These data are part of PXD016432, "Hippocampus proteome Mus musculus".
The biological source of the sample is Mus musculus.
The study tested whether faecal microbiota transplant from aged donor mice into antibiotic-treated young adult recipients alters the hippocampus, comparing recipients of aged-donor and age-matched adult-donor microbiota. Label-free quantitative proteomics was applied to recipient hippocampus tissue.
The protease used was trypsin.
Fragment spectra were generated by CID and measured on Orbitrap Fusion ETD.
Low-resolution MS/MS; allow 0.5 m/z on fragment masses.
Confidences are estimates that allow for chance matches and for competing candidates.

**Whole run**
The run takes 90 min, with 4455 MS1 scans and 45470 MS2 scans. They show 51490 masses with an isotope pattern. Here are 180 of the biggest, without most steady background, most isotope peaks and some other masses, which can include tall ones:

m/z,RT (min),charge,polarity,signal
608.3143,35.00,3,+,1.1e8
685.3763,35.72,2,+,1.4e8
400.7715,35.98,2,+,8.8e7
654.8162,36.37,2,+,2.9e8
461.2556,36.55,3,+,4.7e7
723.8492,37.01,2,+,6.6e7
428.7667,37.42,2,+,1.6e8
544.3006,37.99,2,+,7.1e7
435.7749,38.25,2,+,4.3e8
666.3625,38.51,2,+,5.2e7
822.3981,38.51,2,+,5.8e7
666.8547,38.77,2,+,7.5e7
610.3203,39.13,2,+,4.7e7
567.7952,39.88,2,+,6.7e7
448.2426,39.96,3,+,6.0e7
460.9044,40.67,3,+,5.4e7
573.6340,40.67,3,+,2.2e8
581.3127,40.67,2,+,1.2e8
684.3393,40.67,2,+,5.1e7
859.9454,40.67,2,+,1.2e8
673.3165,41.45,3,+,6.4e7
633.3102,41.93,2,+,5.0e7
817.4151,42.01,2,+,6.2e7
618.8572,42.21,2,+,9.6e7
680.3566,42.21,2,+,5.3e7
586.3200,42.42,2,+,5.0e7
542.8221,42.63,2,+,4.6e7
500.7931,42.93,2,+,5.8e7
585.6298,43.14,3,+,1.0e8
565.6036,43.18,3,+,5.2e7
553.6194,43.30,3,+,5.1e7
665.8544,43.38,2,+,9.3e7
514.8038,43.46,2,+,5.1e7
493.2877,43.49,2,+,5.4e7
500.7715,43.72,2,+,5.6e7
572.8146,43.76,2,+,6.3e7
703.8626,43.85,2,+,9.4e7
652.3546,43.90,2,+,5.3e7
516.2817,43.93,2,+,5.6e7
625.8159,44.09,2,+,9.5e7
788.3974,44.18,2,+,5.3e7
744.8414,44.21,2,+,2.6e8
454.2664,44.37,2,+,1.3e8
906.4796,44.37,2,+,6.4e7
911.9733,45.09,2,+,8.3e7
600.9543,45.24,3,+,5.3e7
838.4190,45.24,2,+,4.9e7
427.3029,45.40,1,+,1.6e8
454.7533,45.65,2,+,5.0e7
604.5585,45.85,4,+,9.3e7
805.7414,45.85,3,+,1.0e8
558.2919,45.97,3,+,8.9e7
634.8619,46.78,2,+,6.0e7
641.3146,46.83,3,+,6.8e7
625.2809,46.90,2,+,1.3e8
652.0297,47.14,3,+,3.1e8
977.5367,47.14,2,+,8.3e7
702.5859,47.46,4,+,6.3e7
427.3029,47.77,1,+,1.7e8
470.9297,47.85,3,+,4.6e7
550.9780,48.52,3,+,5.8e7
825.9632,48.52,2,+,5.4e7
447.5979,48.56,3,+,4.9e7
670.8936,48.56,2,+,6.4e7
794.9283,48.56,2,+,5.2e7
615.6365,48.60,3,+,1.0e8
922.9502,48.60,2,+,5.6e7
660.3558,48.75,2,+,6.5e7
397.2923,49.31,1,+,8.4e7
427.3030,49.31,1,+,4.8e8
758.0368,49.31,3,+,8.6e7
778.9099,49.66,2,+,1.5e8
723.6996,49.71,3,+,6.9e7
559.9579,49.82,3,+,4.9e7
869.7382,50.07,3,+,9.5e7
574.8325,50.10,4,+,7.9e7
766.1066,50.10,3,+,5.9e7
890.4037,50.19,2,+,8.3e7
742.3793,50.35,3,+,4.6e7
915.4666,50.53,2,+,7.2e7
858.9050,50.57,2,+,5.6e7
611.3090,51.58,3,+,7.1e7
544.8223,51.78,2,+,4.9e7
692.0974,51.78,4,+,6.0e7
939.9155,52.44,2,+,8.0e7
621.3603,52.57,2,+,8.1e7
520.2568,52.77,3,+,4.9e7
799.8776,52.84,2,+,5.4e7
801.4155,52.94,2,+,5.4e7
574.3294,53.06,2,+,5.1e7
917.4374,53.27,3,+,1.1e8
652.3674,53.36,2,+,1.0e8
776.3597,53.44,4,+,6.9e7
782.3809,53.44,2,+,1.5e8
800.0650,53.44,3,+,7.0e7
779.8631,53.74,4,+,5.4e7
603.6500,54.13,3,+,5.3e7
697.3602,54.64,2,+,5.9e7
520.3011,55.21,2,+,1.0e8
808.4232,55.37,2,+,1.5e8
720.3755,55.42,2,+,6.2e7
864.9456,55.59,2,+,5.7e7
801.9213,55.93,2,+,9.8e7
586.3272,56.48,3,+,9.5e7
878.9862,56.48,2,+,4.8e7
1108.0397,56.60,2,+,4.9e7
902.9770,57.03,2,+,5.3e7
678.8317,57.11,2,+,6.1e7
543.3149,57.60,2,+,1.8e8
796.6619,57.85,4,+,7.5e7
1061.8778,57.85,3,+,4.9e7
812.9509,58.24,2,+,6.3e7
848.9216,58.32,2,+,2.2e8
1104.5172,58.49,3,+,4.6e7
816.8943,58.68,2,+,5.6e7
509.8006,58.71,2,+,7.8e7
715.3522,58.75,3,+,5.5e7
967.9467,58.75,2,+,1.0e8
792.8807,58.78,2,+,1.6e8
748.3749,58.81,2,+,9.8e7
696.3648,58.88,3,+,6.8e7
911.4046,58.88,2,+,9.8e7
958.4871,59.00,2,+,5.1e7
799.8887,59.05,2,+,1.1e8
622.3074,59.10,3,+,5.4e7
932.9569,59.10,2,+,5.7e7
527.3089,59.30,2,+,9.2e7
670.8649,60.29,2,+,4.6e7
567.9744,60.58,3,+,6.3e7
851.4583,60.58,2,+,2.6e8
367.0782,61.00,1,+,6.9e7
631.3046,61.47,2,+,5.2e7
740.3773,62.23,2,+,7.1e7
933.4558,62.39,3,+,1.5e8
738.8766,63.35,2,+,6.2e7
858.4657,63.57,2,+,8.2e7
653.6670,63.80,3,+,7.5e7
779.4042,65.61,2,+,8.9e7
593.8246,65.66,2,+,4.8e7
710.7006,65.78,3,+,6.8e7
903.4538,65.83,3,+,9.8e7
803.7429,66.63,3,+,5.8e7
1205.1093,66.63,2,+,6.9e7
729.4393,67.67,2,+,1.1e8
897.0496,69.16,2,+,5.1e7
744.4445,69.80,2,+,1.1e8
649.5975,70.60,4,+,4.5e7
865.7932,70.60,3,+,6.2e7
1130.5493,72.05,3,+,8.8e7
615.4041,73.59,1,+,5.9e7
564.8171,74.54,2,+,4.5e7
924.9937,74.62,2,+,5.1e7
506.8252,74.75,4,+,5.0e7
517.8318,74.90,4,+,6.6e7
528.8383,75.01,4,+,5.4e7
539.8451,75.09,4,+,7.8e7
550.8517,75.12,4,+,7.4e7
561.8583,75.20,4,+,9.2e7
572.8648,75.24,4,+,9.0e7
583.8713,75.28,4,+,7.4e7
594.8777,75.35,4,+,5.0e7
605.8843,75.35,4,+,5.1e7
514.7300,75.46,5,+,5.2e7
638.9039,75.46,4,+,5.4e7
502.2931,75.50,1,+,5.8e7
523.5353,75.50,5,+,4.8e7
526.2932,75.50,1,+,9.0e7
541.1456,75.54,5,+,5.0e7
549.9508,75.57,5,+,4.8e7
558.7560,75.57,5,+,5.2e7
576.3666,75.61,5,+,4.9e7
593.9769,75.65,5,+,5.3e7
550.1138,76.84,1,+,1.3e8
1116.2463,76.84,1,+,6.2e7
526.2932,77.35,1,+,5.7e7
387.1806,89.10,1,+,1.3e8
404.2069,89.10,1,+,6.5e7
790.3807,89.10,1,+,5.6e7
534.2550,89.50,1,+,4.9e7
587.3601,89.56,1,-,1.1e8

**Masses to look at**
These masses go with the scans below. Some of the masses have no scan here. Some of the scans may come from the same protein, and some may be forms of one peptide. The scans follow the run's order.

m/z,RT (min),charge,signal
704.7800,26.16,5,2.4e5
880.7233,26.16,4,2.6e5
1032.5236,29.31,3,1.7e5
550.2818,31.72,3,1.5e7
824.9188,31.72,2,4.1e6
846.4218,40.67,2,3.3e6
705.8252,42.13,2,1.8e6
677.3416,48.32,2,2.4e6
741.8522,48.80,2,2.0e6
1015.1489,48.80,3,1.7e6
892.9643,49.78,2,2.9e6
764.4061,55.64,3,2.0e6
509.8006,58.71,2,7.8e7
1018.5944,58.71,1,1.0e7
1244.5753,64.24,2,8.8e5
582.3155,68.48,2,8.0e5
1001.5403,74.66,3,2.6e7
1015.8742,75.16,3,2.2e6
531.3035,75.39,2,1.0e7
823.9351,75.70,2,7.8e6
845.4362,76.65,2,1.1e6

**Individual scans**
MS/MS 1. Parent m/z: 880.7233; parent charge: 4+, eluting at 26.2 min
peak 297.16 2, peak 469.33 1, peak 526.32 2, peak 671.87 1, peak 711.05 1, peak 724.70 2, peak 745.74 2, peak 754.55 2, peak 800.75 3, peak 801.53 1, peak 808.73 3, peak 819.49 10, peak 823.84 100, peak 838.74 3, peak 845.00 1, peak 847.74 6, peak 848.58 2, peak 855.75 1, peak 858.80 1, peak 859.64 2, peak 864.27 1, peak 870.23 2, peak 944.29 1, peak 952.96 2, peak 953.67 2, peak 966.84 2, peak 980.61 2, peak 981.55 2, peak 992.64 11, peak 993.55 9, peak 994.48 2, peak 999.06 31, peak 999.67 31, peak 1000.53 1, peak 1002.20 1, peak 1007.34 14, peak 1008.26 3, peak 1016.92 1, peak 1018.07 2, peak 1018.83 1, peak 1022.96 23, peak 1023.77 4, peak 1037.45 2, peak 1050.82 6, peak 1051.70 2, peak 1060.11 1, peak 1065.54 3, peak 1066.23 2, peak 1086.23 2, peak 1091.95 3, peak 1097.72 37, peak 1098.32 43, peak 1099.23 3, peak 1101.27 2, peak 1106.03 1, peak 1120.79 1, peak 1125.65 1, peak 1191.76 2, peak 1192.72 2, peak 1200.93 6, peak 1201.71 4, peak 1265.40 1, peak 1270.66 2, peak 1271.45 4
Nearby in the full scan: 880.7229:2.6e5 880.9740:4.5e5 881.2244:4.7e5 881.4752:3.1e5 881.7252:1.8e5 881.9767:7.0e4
Leading candidate: TKPQAPGTAKPSQQSPAQTPAQQAKPVAQQPGPAK (99%)
From: Protein piccolo (Pclo, Q9QYX7)
Fragment assignments:
1097.72 → y33+++
999.06 → y30+++
1022.96 → y31+++
1007.34 → y20++
992.64 → y10
993.55 → y10 isotope
847.74 → y25+++
1200.93 → b24++
1050.82 → y21++
1065.54 → y32+++
808.73 → y16++
838.74 → b17++
297.16 → y3-H2O
754.55 → b15++
980.61 → b10
981.55 → b10 isotope

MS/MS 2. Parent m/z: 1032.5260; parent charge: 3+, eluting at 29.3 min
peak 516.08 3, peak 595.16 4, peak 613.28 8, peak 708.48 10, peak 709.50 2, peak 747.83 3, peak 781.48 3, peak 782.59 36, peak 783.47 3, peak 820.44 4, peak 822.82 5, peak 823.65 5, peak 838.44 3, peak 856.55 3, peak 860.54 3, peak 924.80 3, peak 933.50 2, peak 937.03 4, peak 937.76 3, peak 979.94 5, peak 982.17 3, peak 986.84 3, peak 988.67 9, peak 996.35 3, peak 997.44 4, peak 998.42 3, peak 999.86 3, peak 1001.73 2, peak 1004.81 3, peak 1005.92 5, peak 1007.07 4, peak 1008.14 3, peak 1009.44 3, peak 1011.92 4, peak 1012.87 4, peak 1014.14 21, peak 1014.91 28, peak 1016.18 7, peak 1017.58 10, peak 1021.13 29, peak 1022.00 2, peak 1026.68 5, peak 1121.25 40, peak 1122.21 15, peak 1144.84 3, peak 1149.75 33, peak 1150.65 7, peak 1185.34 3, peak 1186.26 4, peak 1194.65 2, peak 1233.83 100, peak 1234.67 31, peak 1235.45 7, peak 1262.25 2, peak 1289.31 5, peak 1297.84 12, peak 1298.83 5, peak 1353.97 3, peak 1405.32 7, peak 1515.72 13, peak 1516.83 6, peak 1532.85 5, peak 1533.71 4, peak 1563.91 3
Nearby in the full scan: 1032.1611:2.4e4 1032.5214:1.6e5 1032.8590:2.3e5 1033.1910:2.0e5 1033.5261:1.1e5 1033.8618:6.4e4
Leading candidate: [Carbamidomethyl]-QTSQQPAGPPAQQRPPPQGGPPQPGPGPQR (55%) / something else (45%)
From: Synapsin-1 (Syn1, O88935), if the peptide is right
Fragment assignments:
1233.83 → y25++
1121.25 → y22++
782.59 → y16++
1149.75 → y23++
1515.72 → b14-NH3
1297.84 → y26++
708.48 → y7
988.67 → y19++
613.28 → b5-NH3
1405.32 → y28++
1516.83 → b14-NH3 isotope
1532.85 → b14
1533.71 → b14 isotope
838.44 → b8-NH3
860.54 → y17++
1563.91 → y16
709.50 → y7 isotope
1194.65 → b23++
933.50 → y9

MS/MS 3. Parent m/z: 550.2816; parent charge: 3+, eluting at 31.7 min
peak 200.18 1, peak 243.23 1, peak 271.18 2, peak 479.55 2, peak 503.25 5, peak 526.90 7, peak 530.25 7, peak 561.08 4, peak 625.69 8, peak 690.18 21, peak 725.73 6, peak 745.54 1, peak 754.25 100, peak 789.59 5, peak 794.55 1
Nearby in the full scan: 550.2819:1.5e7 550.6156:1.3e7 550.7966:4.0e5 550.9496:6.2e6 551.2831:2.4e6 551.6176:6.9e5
Leading candidate: AAGAEEYAQQEVVKR (99%)
From: 2',3'-cyclic-nucleotide 3'-phosphodiesterase (Cnp, P16330)
Fragment assignments:
754.25 → y13++
690.18 → y11++
625.69 → y10++
526.90 → y14+++
725.73 → y12++
503.25 → y13+++
789.59 → y14++
561.08 → y9++
479.55 → y8++
271.18 → b4
200.18 → b3

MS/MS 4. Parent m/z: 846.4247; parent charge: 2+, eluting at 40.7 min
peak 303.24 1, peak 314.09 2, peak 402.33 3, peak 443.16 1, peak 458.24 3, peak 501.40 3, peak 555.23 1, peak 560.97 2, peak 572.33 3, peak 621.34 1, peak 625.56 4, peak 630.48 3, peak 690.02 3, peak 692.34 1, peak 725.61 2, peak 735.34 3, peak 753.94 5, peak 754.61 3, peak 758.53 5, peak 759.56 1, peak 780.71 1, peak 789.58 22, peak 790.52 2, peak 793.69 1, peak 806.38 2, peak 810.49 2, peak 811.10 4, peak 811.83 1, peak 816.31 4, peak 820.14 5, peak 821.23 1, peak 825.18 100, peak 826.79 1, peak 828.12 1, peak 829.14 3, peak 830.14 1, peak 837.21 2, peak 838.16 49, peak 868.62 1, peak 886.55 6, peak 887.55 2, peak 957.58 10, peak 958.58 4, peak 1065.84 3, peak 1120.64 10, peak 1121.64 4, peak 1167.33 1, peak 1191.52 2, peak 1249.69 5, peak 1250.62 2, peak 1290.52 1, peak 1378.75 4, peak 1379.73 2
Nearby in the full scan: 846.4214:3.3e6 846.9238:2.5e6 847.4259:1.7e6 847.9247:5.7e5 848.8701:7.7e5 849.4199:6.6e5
Against scan 3, this peptide measures about 43.01 Da heavier. Shared peaks include scan 3's y10++, y11++, y13++ and y14++.
Leading candidate: [Carbamyl]-AAGAEEYAQQEVVKR (85%) / something else (15%)
From: 2',3'-cyclic-nucleotide 3'-phosphodiesterase (Cnp, P16330)
Fragment assignments:
789.58 → y14++
1120.64 → y9
957.58 → y8
886.55 → y7
753.94 → y13++
758.53 → y6
1249.69 → y10
625.56 → y10++
958.58 → y8 isotope
1121.64 → y9 isotope
1378.75 → y11
630.48 → y5
402.33 → y3
501.40 → y4
690.02 → y11++
572.33 → b6
735.34 → b7
1250.62 → y10 isotope
1191.52 → b11
887.55 → y7 isotope
1379.73 → y11 isotope
806.38 → b8
303.24 → y2
759.56 → y6 isotope

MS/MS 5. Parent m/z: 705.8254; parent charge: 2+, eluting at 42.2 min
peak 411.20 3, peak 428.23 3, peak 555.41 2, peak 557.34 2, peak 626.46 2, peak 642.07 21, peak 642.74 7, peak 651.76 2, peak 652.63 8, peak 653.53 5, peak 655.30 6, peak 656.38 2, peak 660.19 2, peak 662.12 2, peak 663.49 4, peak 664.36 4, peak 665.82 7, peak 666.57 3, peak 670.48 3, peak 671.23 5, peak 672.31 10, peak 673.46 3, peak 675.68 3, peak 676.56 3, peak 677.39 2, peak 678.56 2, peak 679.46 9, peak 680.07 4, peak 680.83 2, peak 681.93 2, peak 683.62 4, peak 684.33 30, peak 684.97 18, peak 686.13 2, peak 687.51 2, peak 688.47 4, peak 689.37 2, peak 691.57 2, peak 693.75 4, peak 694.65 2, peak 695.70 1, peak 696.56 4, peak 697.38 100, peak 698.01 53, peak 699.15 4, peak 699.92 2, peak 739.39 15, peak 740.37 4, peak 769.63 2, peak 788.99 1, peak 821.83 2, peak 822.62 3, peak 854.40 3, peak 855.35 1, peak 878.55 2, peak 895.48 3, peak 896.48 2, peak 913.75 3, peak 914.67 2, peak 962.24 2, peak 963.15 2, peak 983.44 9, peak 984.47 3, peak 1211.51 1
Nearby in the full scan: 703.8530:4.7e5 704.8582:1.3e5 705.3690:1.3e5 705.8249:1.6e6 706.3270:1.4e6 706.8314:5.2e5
Leading candidate: [Carbamyl]-RLDEDLAGYC[Carbamidomethyl]R (85%) / something else (15%)
From: 2',3'-cyclic-nucleotide 3'-phosphodiesterase (Cnp, P16330)
Fragment assignments:
739.39 → y6
672.31 → b5
983.44 → y8
655.30 → b5-NH3
740.37 → y6 isotope
428.23 → b3
854.40 → y7
895.48 → b8-H2O
673.46 → b5 isotope
984.47 → y8 isotope
411.20 → b3-NH3
656.38 → b5-NH3 isotope
855.35 → y7 isotope

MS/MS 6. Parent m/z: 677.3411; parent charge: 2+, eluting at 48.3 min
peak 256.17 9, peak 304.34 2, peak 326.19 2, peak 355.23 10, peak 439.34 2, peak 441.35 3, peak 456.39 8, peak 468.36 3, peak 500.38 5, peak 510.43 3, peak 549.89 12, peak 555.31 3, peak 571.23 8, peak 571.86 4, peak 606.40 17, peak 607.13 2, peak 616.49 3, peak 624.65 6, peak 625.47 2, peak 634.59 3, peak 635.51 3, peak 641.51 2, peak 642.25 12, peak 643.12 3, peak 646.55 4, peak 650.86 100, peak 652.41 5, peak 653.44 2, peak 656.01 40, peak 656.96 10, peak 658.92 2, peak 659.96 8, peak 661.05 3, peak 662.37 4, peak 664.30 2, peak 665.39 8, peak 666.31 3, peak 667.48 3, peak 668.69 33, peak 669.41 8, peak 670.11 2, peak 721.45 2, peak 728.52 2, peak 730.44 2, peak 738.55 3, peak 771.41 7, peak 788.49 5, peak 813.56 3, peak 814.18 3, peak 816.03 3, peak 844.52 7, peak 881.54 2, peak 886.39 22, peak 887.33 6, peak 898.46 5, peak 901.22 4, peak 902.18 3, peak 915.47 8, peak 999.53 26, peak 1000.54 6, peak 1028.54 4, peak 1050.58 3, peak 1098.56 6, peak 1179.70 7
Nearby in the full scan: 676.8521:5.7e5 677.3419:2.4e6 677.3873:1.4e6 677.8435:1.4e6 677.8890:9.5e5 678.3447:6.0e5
Leading candidate: [Carbamyl]-VLVLDDTNHER (85%) / something else (15%)
From: 2',3'-cyclic-nucleotide 3'-phosphodiesterase (Cnp, P16330)
Fragment assignments:
668.69 → p-H2O++
999.53 → y8
886.39 → y7
606.40 → y10++
549.89 → y9++
355.23 → b3
256.17 → b2
1179.70 → b10
1098.56 → y9
887.33 → y7 isotope
1000.54 → y8 isotope
500.38 → y8++
441.35 → y3
555.31 → y4
1050.58 → b9
468.36 → b4

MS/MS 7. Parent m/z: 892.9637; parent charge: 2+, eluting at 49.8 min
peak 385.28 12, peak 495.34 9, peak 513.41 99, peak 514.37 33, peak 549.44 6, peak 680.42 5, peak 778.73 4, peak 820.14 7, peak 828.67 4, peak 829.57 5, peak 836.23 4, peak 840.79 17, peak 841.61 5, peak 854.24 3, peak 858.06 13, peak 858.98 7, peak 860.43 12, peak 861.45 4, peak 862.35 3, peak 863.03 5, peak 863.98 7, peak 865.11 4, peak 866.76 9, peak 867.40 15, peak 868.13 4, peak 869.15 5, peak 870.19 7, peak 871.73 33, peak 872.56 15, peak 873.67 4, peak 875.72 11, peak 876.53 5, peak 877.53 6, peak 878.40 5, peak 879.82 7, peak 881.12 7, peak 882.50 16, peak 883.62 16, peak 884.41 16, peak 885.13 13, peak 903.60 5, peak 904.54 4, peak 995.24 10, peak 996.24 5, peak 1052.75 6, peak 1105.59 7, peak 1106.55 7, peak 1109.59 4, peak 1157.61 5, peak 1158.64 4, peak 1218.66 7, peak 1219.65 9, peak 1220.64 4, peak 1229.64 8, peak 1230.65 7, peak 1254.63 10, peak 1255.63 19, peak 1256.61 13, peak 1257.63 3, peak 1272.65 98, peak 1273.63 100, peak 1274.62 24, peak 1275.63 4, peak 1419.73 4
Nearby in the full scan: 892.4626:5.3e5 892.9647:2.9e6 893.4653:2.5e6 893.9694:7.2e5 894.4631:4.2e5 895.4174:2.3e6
Leading candidate: [Carbamyl]-SVHSLISDFKDPPTAK (35%) / something else (65%)
From: Syntaxin-binding protein 1 (Stxbp1, O08599), if the peptide is right
Fragment assignments:
513.41 → y5
1272.65 → b11
514.37 → y5 isotope
1255.63 → b11-NH3
882.50 → b8
1256.61 → b11-NH3 isotope
1254.63 → b11-H2O
495.34 → y5-H2O
1218.66 → y11
1105.59 → y10
549.44 → b5-H2O
680.42 → b6
903.60 → y8
1157.61 → b10

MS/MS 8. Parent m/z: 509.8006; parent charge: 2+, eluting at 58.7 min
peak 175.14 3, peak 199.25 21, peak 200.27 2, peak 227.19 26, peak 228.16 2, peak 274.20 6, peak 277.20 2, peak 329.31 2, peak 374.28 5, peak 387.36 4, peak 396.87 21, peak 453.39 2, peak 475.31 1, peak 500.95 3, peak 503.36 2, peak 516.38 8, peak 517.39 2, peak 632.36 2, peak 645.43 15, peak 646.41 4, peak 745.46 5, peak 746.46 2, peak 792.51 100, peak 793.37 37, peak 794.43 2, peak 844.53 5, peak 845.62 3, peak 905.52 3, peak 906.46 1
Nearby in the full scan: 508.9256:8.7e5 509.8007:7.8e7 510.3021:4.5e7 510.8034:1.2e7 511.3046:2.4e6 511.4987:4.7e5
Leading candidate: LLFEELVR (99%)
From: a variant or close relative of Pyruvate kinase PKM (Pkm, P52480)
Fragment assignments:
792.51 → y6
793.37 → y6 isotope
227.19 → b2
199.25 → a2
396.87 → y6++
645.43 → y5
516.38 → y4
274.20 → y2
844.53 → b7
745.46 → b6
374.28 → b3
387.36 → y3
646.41 → y5 isotope
500.95 → p-H2O++
905.52 → y7
175.14 → y1
845.62 → b7 isotope
632.36 → b5
453.39 → y7++
746.46 → b6 isotope
503.36 → b4
517.39 → y4 isotope
906.46 → y7 isotope

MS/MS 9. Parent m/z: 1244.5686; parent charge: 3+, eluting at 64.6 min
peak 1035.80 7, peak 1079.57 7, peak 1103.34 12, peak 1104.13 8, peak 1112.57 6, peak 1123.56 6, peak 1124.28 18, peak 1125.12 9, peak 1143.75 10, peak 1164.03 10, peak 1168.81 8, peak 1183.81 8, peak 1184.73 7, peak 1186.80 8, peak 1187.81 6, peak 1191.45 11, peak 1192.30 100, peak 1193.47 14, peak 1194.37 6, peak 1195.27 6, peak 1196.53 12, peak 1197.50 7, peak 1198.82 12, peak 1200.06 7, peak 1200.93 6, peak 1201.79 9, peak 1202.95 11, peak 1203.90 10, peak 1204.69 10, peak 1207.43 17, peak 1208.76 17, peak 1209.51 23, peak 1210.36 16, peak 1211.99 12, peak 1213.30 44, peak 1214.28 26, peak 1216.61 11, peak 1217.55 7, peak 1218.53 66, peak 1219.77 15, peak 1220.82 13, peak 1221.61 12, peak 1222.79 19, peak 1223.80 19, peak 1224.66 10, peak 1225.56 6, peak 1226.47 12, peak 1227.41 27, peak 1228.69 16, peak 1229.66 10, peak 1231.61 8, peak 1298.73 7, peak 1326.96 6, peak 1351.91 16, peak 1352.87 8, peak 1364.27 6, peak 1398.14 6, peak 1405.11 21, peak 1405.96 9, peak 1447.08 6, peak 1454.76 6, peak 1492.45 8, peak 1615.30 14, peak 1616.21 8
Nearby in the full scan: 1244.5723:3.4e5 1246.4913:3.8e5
Leading candidate: no peptide assigned

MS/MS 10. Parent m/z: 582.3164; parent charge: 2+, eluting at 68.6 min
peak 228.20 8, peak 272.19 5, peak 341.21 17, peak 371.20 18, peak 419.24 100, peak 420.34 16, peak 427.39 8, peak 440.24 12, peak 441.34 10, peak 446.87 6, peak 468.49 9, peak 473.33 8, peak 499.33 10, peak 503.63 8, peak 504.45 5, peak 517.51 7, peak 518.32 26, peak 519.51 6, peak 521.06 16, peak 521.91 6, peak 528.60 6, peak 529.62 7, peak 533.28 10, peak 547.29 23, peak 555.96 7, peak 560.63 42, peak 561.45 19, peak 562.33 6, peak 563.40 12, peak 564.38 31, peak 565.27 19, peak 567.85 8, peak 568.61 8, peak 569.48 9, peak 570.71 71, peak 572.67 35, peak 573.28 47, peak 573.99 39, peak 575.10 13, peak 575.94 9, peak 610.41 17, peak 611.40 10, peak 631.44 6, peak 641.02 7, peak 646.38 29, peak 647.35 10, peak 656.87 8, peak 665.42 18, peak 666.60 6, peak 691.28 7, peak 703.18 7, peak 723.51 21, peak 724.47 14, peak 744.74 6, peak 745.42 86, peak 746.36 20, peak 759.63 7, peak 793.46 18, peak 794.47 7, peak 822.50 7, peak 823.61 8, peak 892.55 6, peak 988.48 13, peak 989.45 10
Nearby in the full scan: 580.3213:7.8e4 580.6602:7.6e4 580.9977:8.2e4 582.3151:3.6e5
Leading candidate: DGTPVFKFPR (70%) / something else (30%)
From: Mitochondrial 10-formyltetrahydrofolate dehydrogenase (Aldh1l2, Q8K009), if the peptide is right
Fragment assignments:
419.24 → y3
745.42 → b7
573.28 → p-H2O++
547.29 → y4
746.36 → b7 isotope
371.20 → b4
793.46 → y6
420.34 → y3 isotope
794.47 → y6 isotope
892.55 → b8
272.19 → y2

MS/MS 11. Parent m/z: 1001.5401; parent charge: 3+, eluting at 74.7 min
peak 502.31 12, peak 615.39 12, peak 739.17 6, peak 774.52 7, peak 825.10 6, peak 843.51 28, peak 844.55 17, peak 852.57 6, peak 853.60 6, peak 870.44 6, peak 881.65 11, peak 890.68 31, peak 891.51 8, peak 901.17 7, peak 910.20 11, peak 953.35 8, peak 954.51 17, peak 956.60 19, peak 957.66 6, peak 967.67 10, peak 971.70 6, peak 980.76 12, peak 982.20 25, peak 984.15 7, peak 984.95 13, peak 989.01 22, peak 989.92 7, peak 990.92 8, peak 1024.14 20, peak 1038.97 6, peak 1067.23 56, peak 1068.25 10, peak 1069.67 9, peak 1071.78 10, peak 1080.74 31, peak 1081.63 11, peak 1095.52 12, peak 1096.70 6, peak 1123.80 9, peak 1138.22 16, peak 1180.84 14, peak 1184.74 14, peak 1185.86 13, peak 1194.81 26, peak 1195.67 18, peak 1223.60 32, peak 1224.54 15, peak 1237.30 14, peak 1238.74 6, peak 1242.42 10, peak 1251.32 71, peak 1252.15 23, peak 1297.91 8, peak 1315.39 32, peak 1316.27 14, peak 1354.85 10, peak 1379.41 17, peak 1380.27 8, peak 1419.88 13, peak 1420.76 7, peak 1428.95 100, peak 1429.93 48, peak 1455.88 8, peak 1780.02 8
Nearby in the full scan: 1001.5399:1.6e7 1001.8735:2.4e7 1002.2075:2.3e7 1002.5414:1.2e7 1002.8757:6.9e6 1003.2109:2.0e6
Leading candidate: AHVTLGC[Carbamidomethyl]AADVQPVQTGLDLLDILQQVK (99%)
From: 2',3'-cyclic-nucleotide 3'-phosphodiesterase (Cnp, P16330)
Fragment assignments:
1428.95 → b27++
1251.32 → b24++
1223.60 → b12
1315.39 → b25++
890.68 → y16++
1080.74 → b21++
843.51 → y7
1194.81 → b23++
1024.14 → b20++
956.60 → y8
954.51 → y17++
844.55 → y7 isotope
1379.41 → b26++
1138.22 → b22++
1224.54 → b12 isotope
1184.74 → y10
1419.88 → b14 or b27-H2O++
1185.86 → y10 isotope
615.39 → y5
502.31 → y4
1095.52 → b11
881.65 → b9 or y16-H2O++
910.20 → b18++
1071.78 → b21-H2O++
1354.85 → y12
967.67 → b19++
1242.42 → b24-H2O++
1069.67 → y9
1123.80 → y21-H2O++
1297.91 → y11 or y24++
1780.02 → y16
1455.88 → y13
774.52 → b15++
901.17 → b18-H2O++
739.17 → b7
1096.70 → b11 isotope
853.60 → b17++
825.10 → b16++
957.66 → y8 isotope

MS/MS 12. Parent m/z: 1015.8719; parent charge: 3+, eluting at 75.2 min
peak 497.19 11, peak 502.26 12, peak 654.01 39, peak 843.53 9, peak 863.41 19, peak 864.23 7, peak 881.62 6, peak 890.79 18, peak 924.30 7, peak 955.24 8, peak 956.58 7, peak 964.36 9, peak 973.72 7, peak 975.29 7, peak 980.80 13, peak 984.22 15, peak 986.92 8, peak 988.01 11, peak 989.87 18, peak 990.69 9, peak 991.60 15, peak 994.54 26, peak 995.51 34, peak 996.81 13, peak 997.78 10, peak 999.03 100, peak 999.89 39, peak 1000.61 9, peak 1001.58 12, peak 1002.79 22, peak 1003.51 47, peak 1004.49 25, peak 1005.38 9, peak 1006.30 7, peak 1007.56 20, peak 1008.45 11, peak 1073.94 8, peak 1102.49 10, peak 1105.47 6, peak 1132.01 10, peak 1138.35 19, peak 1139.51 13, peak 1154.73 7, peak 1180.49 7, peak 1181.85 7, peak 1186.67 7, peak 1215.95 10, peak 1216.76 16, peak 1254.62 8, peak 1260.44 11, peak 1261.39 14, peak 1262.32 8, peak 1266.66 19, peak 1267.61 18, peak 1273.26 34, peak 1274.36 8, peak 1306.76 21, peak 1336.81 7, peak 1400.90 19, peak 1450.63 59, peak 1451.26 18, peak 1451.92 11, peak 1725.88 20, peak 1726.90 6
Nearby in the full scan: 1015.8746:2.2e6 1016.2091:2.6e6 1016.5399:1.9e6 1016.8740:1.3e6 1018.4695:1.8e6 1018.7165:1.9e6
Leading candidate: [Carbamyl]-AHVTLGC[Carbamidomethyl]AADVQPVQTGLDLLDILQQVK (30%) / something else (70%)
From: 2',3'-cyclic-nucleotide 3'-phosphodiesterase (Cnp, P16330), if the peptide is right
Fragment assignments:
1450.63 → b27++
1266.66 → b12
1400.90 → b26++
1138.35 → b11
890.79 → y16++
1267.61 → b12 isotope
1139.51 → b11 isotope
502.26 → y4
1215.95 → b23++
1102.49 → b21++
843.53 → y7
924.30 → b9
956.58 → y8
881.62 → y16-H2O++

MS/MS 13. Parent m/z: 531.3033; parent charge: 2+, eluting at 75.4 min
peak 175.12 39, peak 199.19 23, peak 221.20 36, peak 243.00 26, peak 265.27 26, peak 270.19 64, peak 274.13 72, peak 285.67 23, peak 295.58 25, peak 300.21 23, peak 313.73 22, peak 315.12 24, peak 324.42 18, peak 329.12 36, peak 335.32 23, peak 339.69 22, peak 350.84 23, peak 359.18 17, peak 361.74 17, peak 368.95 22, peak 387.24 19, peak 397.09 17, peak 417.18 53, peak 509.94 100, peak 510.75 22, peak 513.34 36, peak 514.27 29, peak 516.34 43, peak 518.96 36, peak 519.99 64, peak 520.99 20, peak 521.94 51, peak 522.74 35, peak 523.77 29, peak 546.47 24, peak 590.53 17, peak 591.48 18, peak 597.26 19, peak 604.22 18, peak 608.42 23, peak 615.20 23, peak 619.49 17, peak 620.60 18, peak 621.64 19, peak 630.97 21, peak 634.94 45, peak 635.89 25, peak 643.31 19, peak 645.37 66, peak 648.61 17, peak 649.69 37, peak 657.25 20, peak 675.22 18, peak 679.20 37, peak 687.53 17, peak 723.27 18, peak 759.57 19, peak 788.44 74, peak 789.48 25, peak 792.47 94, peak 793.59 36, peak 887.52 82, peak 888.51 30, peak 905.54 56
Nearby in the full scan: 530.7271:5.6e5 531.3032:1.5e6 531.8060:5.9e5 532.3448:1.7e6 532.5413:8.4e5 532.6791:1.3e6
Compared with scan 8, the neutral mass is about 43.01 Da heavier. The peaks in common include that scan's y1, y2, y3, y4, y5, y6 and y7. Moved by the same mass: scan 8's b2 to 270.19, b3 to 417.18, b5 to 675.22, b6 to 788.44, b7 to 887.52.
Leading candidate: [Carbamyl]-LLFEELVR (90%)
From: a variant or close relative of Pyruvate kinase PKM (Pkm, P52480)
Fragment assignments:
792.47 → y6
887.52 → b7
788.44 → b6
274.13 → y2
645.37 → y5
270.19 → b2
905.54 → y7
417.18 → b3
516.34 → y4
175.12 → y1
793.59 → y6 isotope
888.51 → b7 isotope
789.48 → b6 isotope
657.25 → b5-H2O
387.24 → y3
675.22 → b5

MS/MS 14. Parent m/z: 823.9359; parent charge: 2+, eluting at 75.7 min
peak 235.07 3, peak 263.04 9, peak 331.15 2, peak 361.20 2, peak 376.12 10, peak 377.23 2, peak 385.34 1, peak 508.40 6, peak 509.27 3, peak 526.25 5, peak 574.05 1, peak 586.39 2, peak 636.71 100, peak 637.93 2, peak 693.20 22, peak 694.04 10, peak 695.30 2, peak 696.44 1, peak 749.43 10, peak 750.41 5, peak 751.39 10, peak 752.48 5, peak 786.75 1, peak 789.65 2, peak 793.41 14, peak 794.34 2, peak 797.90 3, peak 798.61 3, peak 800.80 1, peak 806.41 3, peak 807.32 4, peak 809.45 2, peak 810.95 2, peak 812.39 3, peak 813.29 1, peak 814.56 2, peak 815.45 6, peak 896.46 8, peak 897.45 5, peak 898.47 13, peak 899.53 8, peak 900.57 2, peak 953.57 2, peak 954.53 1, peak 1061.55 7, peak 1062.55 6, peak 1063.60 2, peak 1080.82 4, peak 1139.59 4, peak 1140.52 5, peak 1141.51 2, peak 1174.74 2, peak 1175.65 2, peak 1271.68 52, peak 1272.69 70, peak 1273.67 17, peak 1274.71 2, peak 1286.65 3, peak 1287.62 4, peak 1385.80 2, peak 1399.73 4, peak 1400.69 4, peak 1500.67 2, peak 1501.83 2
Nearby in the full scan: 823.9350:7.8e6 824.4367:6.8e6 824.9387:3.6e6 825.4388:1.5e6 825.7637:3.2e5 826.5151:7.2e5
Leading candidate: DFLPLYFGWFLTK (99%)
From: 2',3'-cyclic-nucleotide 3'-phosphodiesterase (Cnp, P16330)
Fragment assignments:
636.71 → y10++
1271.68 → y10
693.20 → y11++
898.47 → y7
749.43 → b6
751.39 → y6
376.12 → b3
263.04 → b2
896.46 → b7
899.53 → y7 isotope
1061.55 → y8
508.40 → y4
1062.55 → y8 isotope
897.45 → b7 isotope
750.41 → b6 isotope
752.48 → y6 isotope
1139.59 → b9
1399.73 → b11
1286.65 → b10
235.07 → a2
509.27 → y4 isotope
953.57 → b8
377.23 → b3 isotope
1500.67 → b12
361.20 → y3
1501.83 → b12 isotope
586.39 → b5
954.53 → b8 isotope

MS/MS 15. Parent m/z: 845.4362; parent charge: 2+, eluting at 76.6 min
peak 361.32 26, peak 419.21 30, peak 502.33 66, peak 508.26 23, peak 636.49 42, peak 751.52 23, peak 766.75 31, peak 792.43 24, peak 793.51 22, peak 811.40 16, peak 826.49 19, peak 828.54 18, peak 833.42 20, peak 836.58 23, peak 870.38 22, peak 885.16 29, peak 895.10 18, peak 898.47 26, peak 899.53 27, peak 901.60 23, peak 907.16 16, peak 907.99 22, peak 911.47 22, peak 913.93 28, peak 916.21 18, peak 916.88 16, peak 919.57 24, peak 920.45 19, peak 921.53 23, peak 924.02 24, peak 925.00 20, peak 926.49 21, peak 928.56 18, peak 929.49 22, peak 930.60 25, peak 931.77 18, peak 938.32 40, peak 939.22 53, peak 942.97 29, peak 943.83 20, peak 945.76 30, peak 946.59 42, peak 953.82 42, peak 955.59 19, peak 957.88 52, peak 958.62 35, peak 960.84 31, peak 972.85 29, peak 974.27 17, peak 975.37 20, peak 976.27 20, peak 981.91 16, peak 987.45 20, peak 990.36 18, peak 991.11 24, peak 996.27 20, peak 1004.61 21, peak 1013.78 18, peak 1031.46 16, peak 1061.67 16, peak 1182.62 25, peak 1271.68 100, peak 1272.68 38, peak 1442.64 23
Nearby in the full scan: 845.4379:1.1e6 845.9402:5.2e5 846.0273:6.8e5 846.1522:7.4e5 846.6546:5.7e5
Compared with scan 14, this peptide measures about 43.00 Da heavier. Shared peaks include scan 14's y3, y4, y6, y7, y8, y10 and y10++. Shifted by that mass: that scan's b3 to 419.21, b6 to 792.43, b9 to 1182.62, b11 to 1442.64.
Leading candidate: [Carbamyl]-DFLPLYFGWFLTK (85%) / something else (15%)
From: 2',3'-cyclic-nucleotide 3'-phosphodiesterase (Cnp, P16330)
Fragment assignments:
1271.68 → y10
636.49 → y10++
1272.68 → y10 isotope
766.75 → y12++
419.21 → b3
898.47 → y7
361.32 → y3
1182.62 → b9
792.43 → b6
508.26 → y4
1442.64 → b11
921.53 → b7-H2O
751.52 → y6
836.58 → p-H2O++
911.47 → a7
1061.67 → y8

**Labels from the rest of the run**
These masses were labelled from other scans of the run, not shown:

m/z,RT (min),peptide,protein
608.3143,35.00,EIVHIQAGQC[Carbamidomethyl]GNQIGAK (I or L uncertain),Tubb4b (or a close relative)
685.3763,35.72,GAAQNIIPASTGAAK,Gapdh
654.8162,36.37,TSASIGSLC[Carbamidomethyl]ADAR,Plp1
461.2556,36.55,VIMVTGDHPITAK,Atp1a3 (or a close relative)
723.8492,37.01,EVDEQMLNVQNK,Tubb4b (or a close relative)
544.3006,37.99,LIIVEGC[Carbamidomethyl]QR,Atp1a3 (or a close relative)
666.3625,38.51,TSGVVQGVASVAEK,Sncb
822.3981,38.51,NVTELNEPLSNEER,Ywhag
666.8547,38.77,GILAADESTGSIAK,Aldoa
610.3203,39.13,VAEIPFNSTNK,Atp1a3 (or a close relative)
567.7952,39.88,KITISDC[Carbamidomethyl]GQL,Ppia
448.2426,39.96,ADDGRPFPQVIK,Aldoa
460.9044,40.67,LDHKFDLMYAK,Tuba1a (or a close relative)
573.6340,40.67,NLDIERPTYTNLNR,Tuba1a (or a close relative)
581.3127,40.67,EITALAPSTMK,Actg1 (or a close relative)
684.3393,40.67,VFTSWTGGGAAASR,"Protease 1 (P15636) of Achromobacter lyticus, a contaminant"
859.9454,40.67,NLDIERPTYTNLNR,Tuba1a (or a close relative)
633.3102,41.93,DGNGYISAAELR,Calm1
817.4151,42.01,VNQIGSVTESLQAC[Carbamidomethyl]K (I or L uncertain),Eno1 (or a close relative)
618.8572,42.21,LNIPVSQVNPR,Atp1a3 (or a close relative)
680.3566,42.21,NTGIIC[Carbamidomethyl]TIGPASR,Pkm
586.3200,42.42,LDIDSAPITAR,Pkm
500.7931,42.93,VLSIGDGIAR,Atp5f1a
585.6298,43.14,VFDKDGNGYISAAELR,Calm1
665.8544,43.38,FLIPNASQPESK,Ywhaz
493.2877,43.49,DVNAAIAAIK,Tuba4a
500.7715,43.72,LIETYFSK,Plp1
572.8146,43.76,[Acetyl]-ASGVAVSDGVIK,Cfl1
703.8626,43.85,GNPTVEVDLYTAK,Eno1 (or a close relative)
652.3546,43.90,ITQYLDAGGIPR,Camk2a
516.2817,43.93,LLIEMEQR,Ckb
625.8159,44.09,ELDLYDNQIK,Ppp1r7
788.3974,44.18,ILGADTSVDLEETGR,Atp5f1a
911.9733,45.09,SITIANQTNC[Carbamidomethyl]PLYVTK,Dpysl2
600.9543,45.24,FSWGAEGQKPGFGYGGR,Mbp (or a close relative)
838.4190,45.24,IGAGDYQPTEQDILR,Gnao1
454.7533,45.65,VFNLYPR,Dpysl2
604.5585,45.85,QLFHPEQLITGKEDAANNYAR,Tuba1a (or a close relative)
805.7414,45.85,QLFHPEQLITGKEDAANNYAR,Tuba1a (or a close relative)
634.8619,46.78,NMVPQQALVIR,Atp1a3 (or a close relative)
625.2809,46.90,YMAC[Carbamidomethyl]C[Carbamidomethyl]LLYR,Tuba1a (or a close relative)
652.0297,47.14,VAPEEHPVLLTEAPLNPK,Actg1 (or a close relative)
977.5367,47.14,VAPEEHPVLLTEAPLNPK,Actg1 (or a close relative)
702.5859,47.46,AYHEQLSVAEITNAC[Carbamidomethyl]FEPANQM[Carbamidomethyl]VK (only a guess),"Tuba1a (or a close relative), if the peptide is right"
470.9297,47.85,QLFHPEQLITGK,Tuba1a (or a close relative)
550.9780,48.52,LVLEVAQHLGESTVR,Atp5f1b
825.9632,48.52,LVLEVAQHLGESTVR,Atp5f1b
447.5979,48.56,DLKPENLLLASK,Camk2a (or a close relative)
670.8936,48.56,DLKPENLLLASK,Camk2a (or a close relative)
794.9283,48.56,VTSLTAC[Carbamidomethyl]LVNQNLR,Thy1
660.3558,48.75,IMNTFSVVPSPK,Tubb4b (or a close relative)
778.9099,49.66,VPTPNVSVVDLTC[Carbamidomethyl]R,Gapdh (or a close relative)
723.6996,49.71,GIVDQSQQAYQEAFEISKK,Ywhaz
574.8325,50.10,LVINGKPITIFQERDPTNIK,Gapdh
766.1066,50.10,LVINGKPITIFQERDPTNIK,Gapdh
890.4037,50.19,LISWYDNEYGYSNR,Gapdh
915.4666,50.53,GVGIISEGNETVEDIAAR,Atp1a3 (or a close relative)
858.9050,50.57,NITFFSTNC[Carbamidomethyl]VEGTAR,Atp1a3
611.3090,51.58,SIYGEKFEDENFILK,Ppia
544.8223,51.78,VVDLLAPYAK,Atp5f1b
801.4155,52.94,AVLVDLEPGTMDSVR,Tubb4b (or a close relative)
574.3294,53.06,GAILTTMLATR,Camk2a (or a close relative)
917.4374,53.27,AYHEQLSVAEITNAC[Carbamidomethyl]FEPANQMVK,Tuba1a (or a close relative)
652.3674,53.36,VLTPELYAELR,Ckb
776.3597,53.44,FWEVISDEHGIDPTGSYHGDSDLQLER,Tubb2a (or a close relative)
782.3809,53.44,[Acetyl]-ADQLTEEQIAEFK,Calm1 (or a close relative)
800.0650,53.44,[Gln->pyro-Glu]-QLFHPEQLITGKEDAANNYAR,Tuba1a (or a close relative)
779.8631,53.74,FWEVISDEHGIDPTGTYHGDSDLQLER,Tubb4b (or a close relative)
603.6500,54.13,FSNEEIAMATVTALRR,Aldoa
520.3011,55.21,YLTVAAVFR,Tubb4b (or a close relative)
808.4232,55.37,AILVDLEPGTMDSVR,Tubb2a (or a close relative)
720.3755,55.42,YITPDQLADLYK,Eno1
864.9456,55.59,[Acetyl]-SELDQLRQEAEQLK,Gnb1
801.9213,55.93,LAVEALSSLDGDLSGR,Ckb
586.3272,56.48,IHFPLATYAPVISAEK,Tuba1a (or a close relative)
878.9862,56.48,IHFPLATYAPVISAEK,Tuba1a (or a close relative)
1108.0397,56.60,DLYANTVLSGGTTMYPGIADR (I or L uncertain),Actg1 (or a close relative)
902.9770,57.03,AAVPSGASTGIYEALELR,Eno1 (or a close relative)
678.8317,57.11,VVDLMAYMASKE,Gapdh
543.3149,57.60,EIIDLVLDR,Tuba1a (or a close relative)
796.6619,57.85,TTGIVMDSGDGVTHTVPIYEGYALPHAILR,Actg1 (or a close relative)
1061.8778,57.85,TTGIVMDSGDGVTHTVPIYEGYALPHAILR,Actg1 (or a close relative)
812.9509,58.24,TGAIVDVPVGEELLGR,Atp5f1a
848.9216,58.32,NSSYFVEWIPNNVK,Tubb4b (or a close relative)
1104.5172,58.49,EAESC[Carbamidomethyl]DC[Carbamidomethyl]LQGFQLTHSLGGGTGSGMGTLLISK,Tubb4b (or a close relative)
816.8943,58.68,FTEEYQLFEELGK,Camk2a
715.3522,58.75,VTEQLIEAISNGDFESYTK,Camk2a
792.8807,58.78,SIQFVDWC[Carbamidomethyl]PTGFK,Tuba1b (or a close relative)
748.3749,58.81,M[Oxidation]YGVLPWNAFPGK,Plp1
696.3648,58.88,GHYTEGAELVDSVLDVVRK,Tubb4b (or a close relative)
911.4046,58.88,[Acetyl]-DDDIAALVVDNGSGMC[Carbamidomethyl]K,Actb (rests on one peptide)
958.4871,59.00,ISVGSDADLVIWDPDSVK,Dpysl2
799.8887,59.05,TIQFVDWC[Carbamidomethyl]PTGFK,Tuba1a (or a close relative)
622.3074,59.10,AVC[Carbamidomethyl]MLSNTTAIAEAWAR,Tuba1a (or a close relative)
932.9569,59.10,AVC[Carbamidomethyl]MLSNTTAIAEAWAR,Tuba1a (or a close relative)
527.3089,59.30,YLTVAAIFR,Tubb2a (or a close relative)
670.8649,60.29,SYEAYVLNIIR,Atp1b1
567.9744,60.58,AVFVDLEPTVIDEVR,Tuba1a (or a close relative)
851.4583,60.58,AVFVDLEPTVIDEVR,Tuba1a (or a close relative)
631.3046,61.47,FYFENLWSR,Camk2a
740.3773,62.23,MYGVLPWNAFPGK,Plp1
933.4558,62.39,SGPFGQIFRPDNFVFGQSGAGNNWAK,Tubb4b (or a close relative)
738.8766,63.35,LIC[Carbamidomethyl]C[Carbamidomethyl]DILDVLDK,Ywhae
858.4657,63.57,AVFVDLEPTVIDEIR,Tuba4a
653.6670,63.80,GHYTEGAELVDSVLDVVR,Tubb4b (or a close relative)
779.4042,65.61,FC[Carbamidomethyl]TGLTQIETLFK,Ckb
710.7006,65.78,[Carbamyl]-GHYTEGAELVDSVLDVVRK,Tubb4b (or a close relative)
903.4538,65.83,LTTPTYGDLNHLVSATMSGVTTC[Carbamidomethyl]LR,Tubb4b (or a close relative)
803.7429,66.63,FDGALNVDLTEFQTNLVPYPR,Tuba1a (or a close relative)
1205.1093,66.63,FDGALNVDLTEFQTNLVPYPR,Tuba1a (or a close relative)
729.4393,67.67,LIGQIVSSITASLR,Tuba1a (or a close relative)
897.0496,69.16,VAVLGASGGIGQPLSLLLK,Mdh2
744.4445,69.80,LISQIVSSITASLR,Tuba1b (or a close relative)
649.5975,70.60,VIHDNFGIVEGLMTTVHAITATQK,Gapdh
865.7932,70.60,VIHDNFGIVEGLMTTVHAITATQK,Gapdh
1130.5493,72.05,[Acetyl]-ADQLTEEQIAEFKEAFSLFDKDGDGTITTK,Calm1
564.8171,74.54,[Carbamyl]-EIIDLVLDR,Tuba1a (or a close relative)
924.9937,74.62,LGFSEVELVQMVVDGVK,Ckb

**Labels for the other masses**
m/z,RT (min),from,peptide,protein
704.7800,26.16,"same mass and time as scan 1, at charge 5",TKPQAPGTAKPSQQSPAQTPAQQAKPVAQQPGPAK,Pclo
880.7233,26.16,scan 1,TKPQAPGTAKPSQQSPAQTPAQQAKPVAQQPGPAK,Pclo
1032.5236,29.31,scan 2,[Carbamidomethyl]-QTSQQPAGPPAQQRPPPQGGPPQPGPGPQR (uncertain),"Syn1, if the peptide is right"
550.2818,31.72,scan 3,AAGAEEYAQQEVVKR,Cnp
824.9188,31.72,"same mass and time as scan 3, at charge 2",AAGAEEYAQQEVVKR,Cnp
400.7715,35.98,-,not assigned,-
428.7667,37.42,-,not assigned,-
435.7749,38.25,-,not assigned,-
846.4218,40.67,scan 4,[Carbamyl]-AAGAEEYAQQEVVKR,Cnp
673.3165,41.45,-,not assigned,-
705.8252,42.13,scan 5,[Carbamyl]-RLDEDLAGYC[Carbamidomethyl]R,Cnp
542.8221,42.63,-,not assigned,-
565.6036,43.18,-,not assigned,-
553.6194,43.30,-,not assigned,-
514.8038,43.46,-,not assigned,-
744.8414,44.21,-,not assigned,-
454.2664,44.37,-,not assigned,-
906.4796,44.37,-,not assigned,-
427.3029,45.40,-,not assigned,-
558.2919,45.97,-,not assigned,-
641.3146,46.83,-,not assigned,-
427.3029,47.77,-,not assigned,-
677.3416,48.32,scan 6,[Carbamyl]-VLVLDDTNHER,Cnp
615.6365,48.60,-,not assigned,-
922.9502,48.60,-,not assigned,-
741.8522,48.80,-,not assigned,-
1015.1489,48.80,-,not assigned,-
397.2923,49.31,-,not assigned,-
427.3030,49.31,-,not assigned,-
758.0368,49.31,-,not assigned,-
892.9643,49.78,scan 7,[Carbamyl]-SVHSLISDFKDPPTAK (only a guess),"Stxbp1, if the peptide is right"
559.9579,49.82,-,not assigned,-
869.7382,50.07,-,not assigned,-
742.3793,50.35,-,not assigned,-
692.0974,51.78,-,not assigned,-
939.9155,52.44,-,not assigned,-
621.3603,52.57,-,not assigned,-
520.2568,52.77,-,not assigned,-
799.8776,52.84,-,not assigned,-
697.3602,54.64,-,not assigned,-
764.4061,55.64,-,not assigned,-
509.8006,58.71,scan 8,LLFEELVR,a variant or close relative of Pkm
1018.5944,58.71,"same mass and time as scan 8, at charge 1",LLFEELVR,a variant or close relative of Pkm
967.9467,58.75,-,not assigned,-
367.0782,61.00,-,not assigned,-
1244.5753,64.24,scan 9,not assigned,-
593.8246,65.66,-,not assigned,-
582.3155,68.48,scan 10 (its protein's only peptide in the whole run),DGTPVFKFPR (uncertain),"Aldh1l2, if the peptide is right (rests on one peptide)"
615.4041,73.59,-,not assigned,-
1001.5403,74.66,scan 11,AHVTLGC[Carbamidomethyl]AADVQPVQTGLDLLDILQQVK,Cnp
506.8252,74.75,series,"probably a PEG-type polymer or detergent, in a series 44.026 Da apart in neutral mass",-
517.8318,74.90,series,"probably a PEG-type polymer or detergent, in a series 44.026 Da apart in neutral mass",-
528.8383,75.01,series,"probably a PEG-type polymer or detergent, in a series 44.026 Da apart in neutral mass",-
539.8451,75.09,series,"probably a PEG-type polymer or detergent, in a series 44.026 Da apart in neutral mass",-
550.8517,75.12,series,"probably a PEG-type polymer or detergent, in a series 44.026 Da apart in neutral mass",-
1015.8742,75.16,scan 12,[Carbamyl]-AHVTLGC[Carbamidomethyl]AADVQPVQTGLDLLDILQQVK (only a guess),"Cnp, if the peptide is right"
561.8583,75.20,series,"probably a PEG-type polymer or detergent, in a series 44.026 Da apart in neutral mass",-
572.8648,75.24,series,"probably a PEG-type polymer or detergent, in a series 44.026 Da apart in neutral mass",-
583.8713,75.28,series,"probably a PEG-type polymer or detergent, in a series 44.026 Da apart in neutral mass",-
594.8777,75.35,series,"probably a PEG-type polymer or detergent, in a series 44.026 Da apart in neutral mass",-
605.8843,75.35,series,"probably a PEG-type polymer or detergent, in a series 44.026 Da apart in neutral mass",-
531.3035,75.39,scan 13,[Carbamyl]-LLFEELVR,a variant or close relative of Pkm
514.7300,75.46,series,"probably a PEG-type polymer or detergent, in a series 44.026 Da apart in neutral mass",-
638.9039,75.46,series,"probably a PEG-type polymer or detergent, in a series 44.026 Da apart in neutral mass",-
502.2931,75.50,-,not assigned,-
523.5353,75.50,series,"probably a PEG-type polymer or detergent, in a series 44.026 Da apart in neutral mass",-
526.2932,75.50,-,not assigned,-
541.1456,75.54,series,"probably a PEG-type polymer or detergent, in a series 44.026 Da apart in neutral mass",-
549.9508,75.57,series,"probably a PEG-type polymer or detergent, in a series 44.026 Da apart in neutral mass",-
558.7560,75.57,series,"probably a PEG-type polymer or detergent, in a series 44.026 Da apart in neutral mass",-
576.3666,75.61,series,"probably a PEG-type polymer or detergent, in a series 44.026 Da apart in neutral mass",-
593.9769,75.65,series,"probably a PEG-type polymer or detergent, in a series 44.026 Da apart in neutral mass",-
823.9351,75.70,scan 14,DFLPLYFGWFLTK,Cnp
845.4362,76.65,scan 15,[Carbamyl]-DFLPLYFGWFLTK,Cnp
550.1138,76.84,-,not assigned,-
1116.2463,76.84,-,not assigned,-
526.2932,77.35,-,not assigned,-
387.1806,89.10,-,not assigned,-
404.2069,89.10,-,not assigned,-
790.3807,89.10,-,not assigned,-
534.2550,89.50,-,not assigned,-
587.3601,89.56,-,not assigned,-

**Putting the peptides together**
- Scans 3, 4, 5, 6, 11, 14 and 15: 5 peptides of 2',3'-cyclic-nucleotide 3'-phosphodiesterase (Cnp, P16330). These scans cover residues 102-112, 117-127, 183-195, 261-275 and 328-355 of its 420 residues. Scan 12 may belong here too.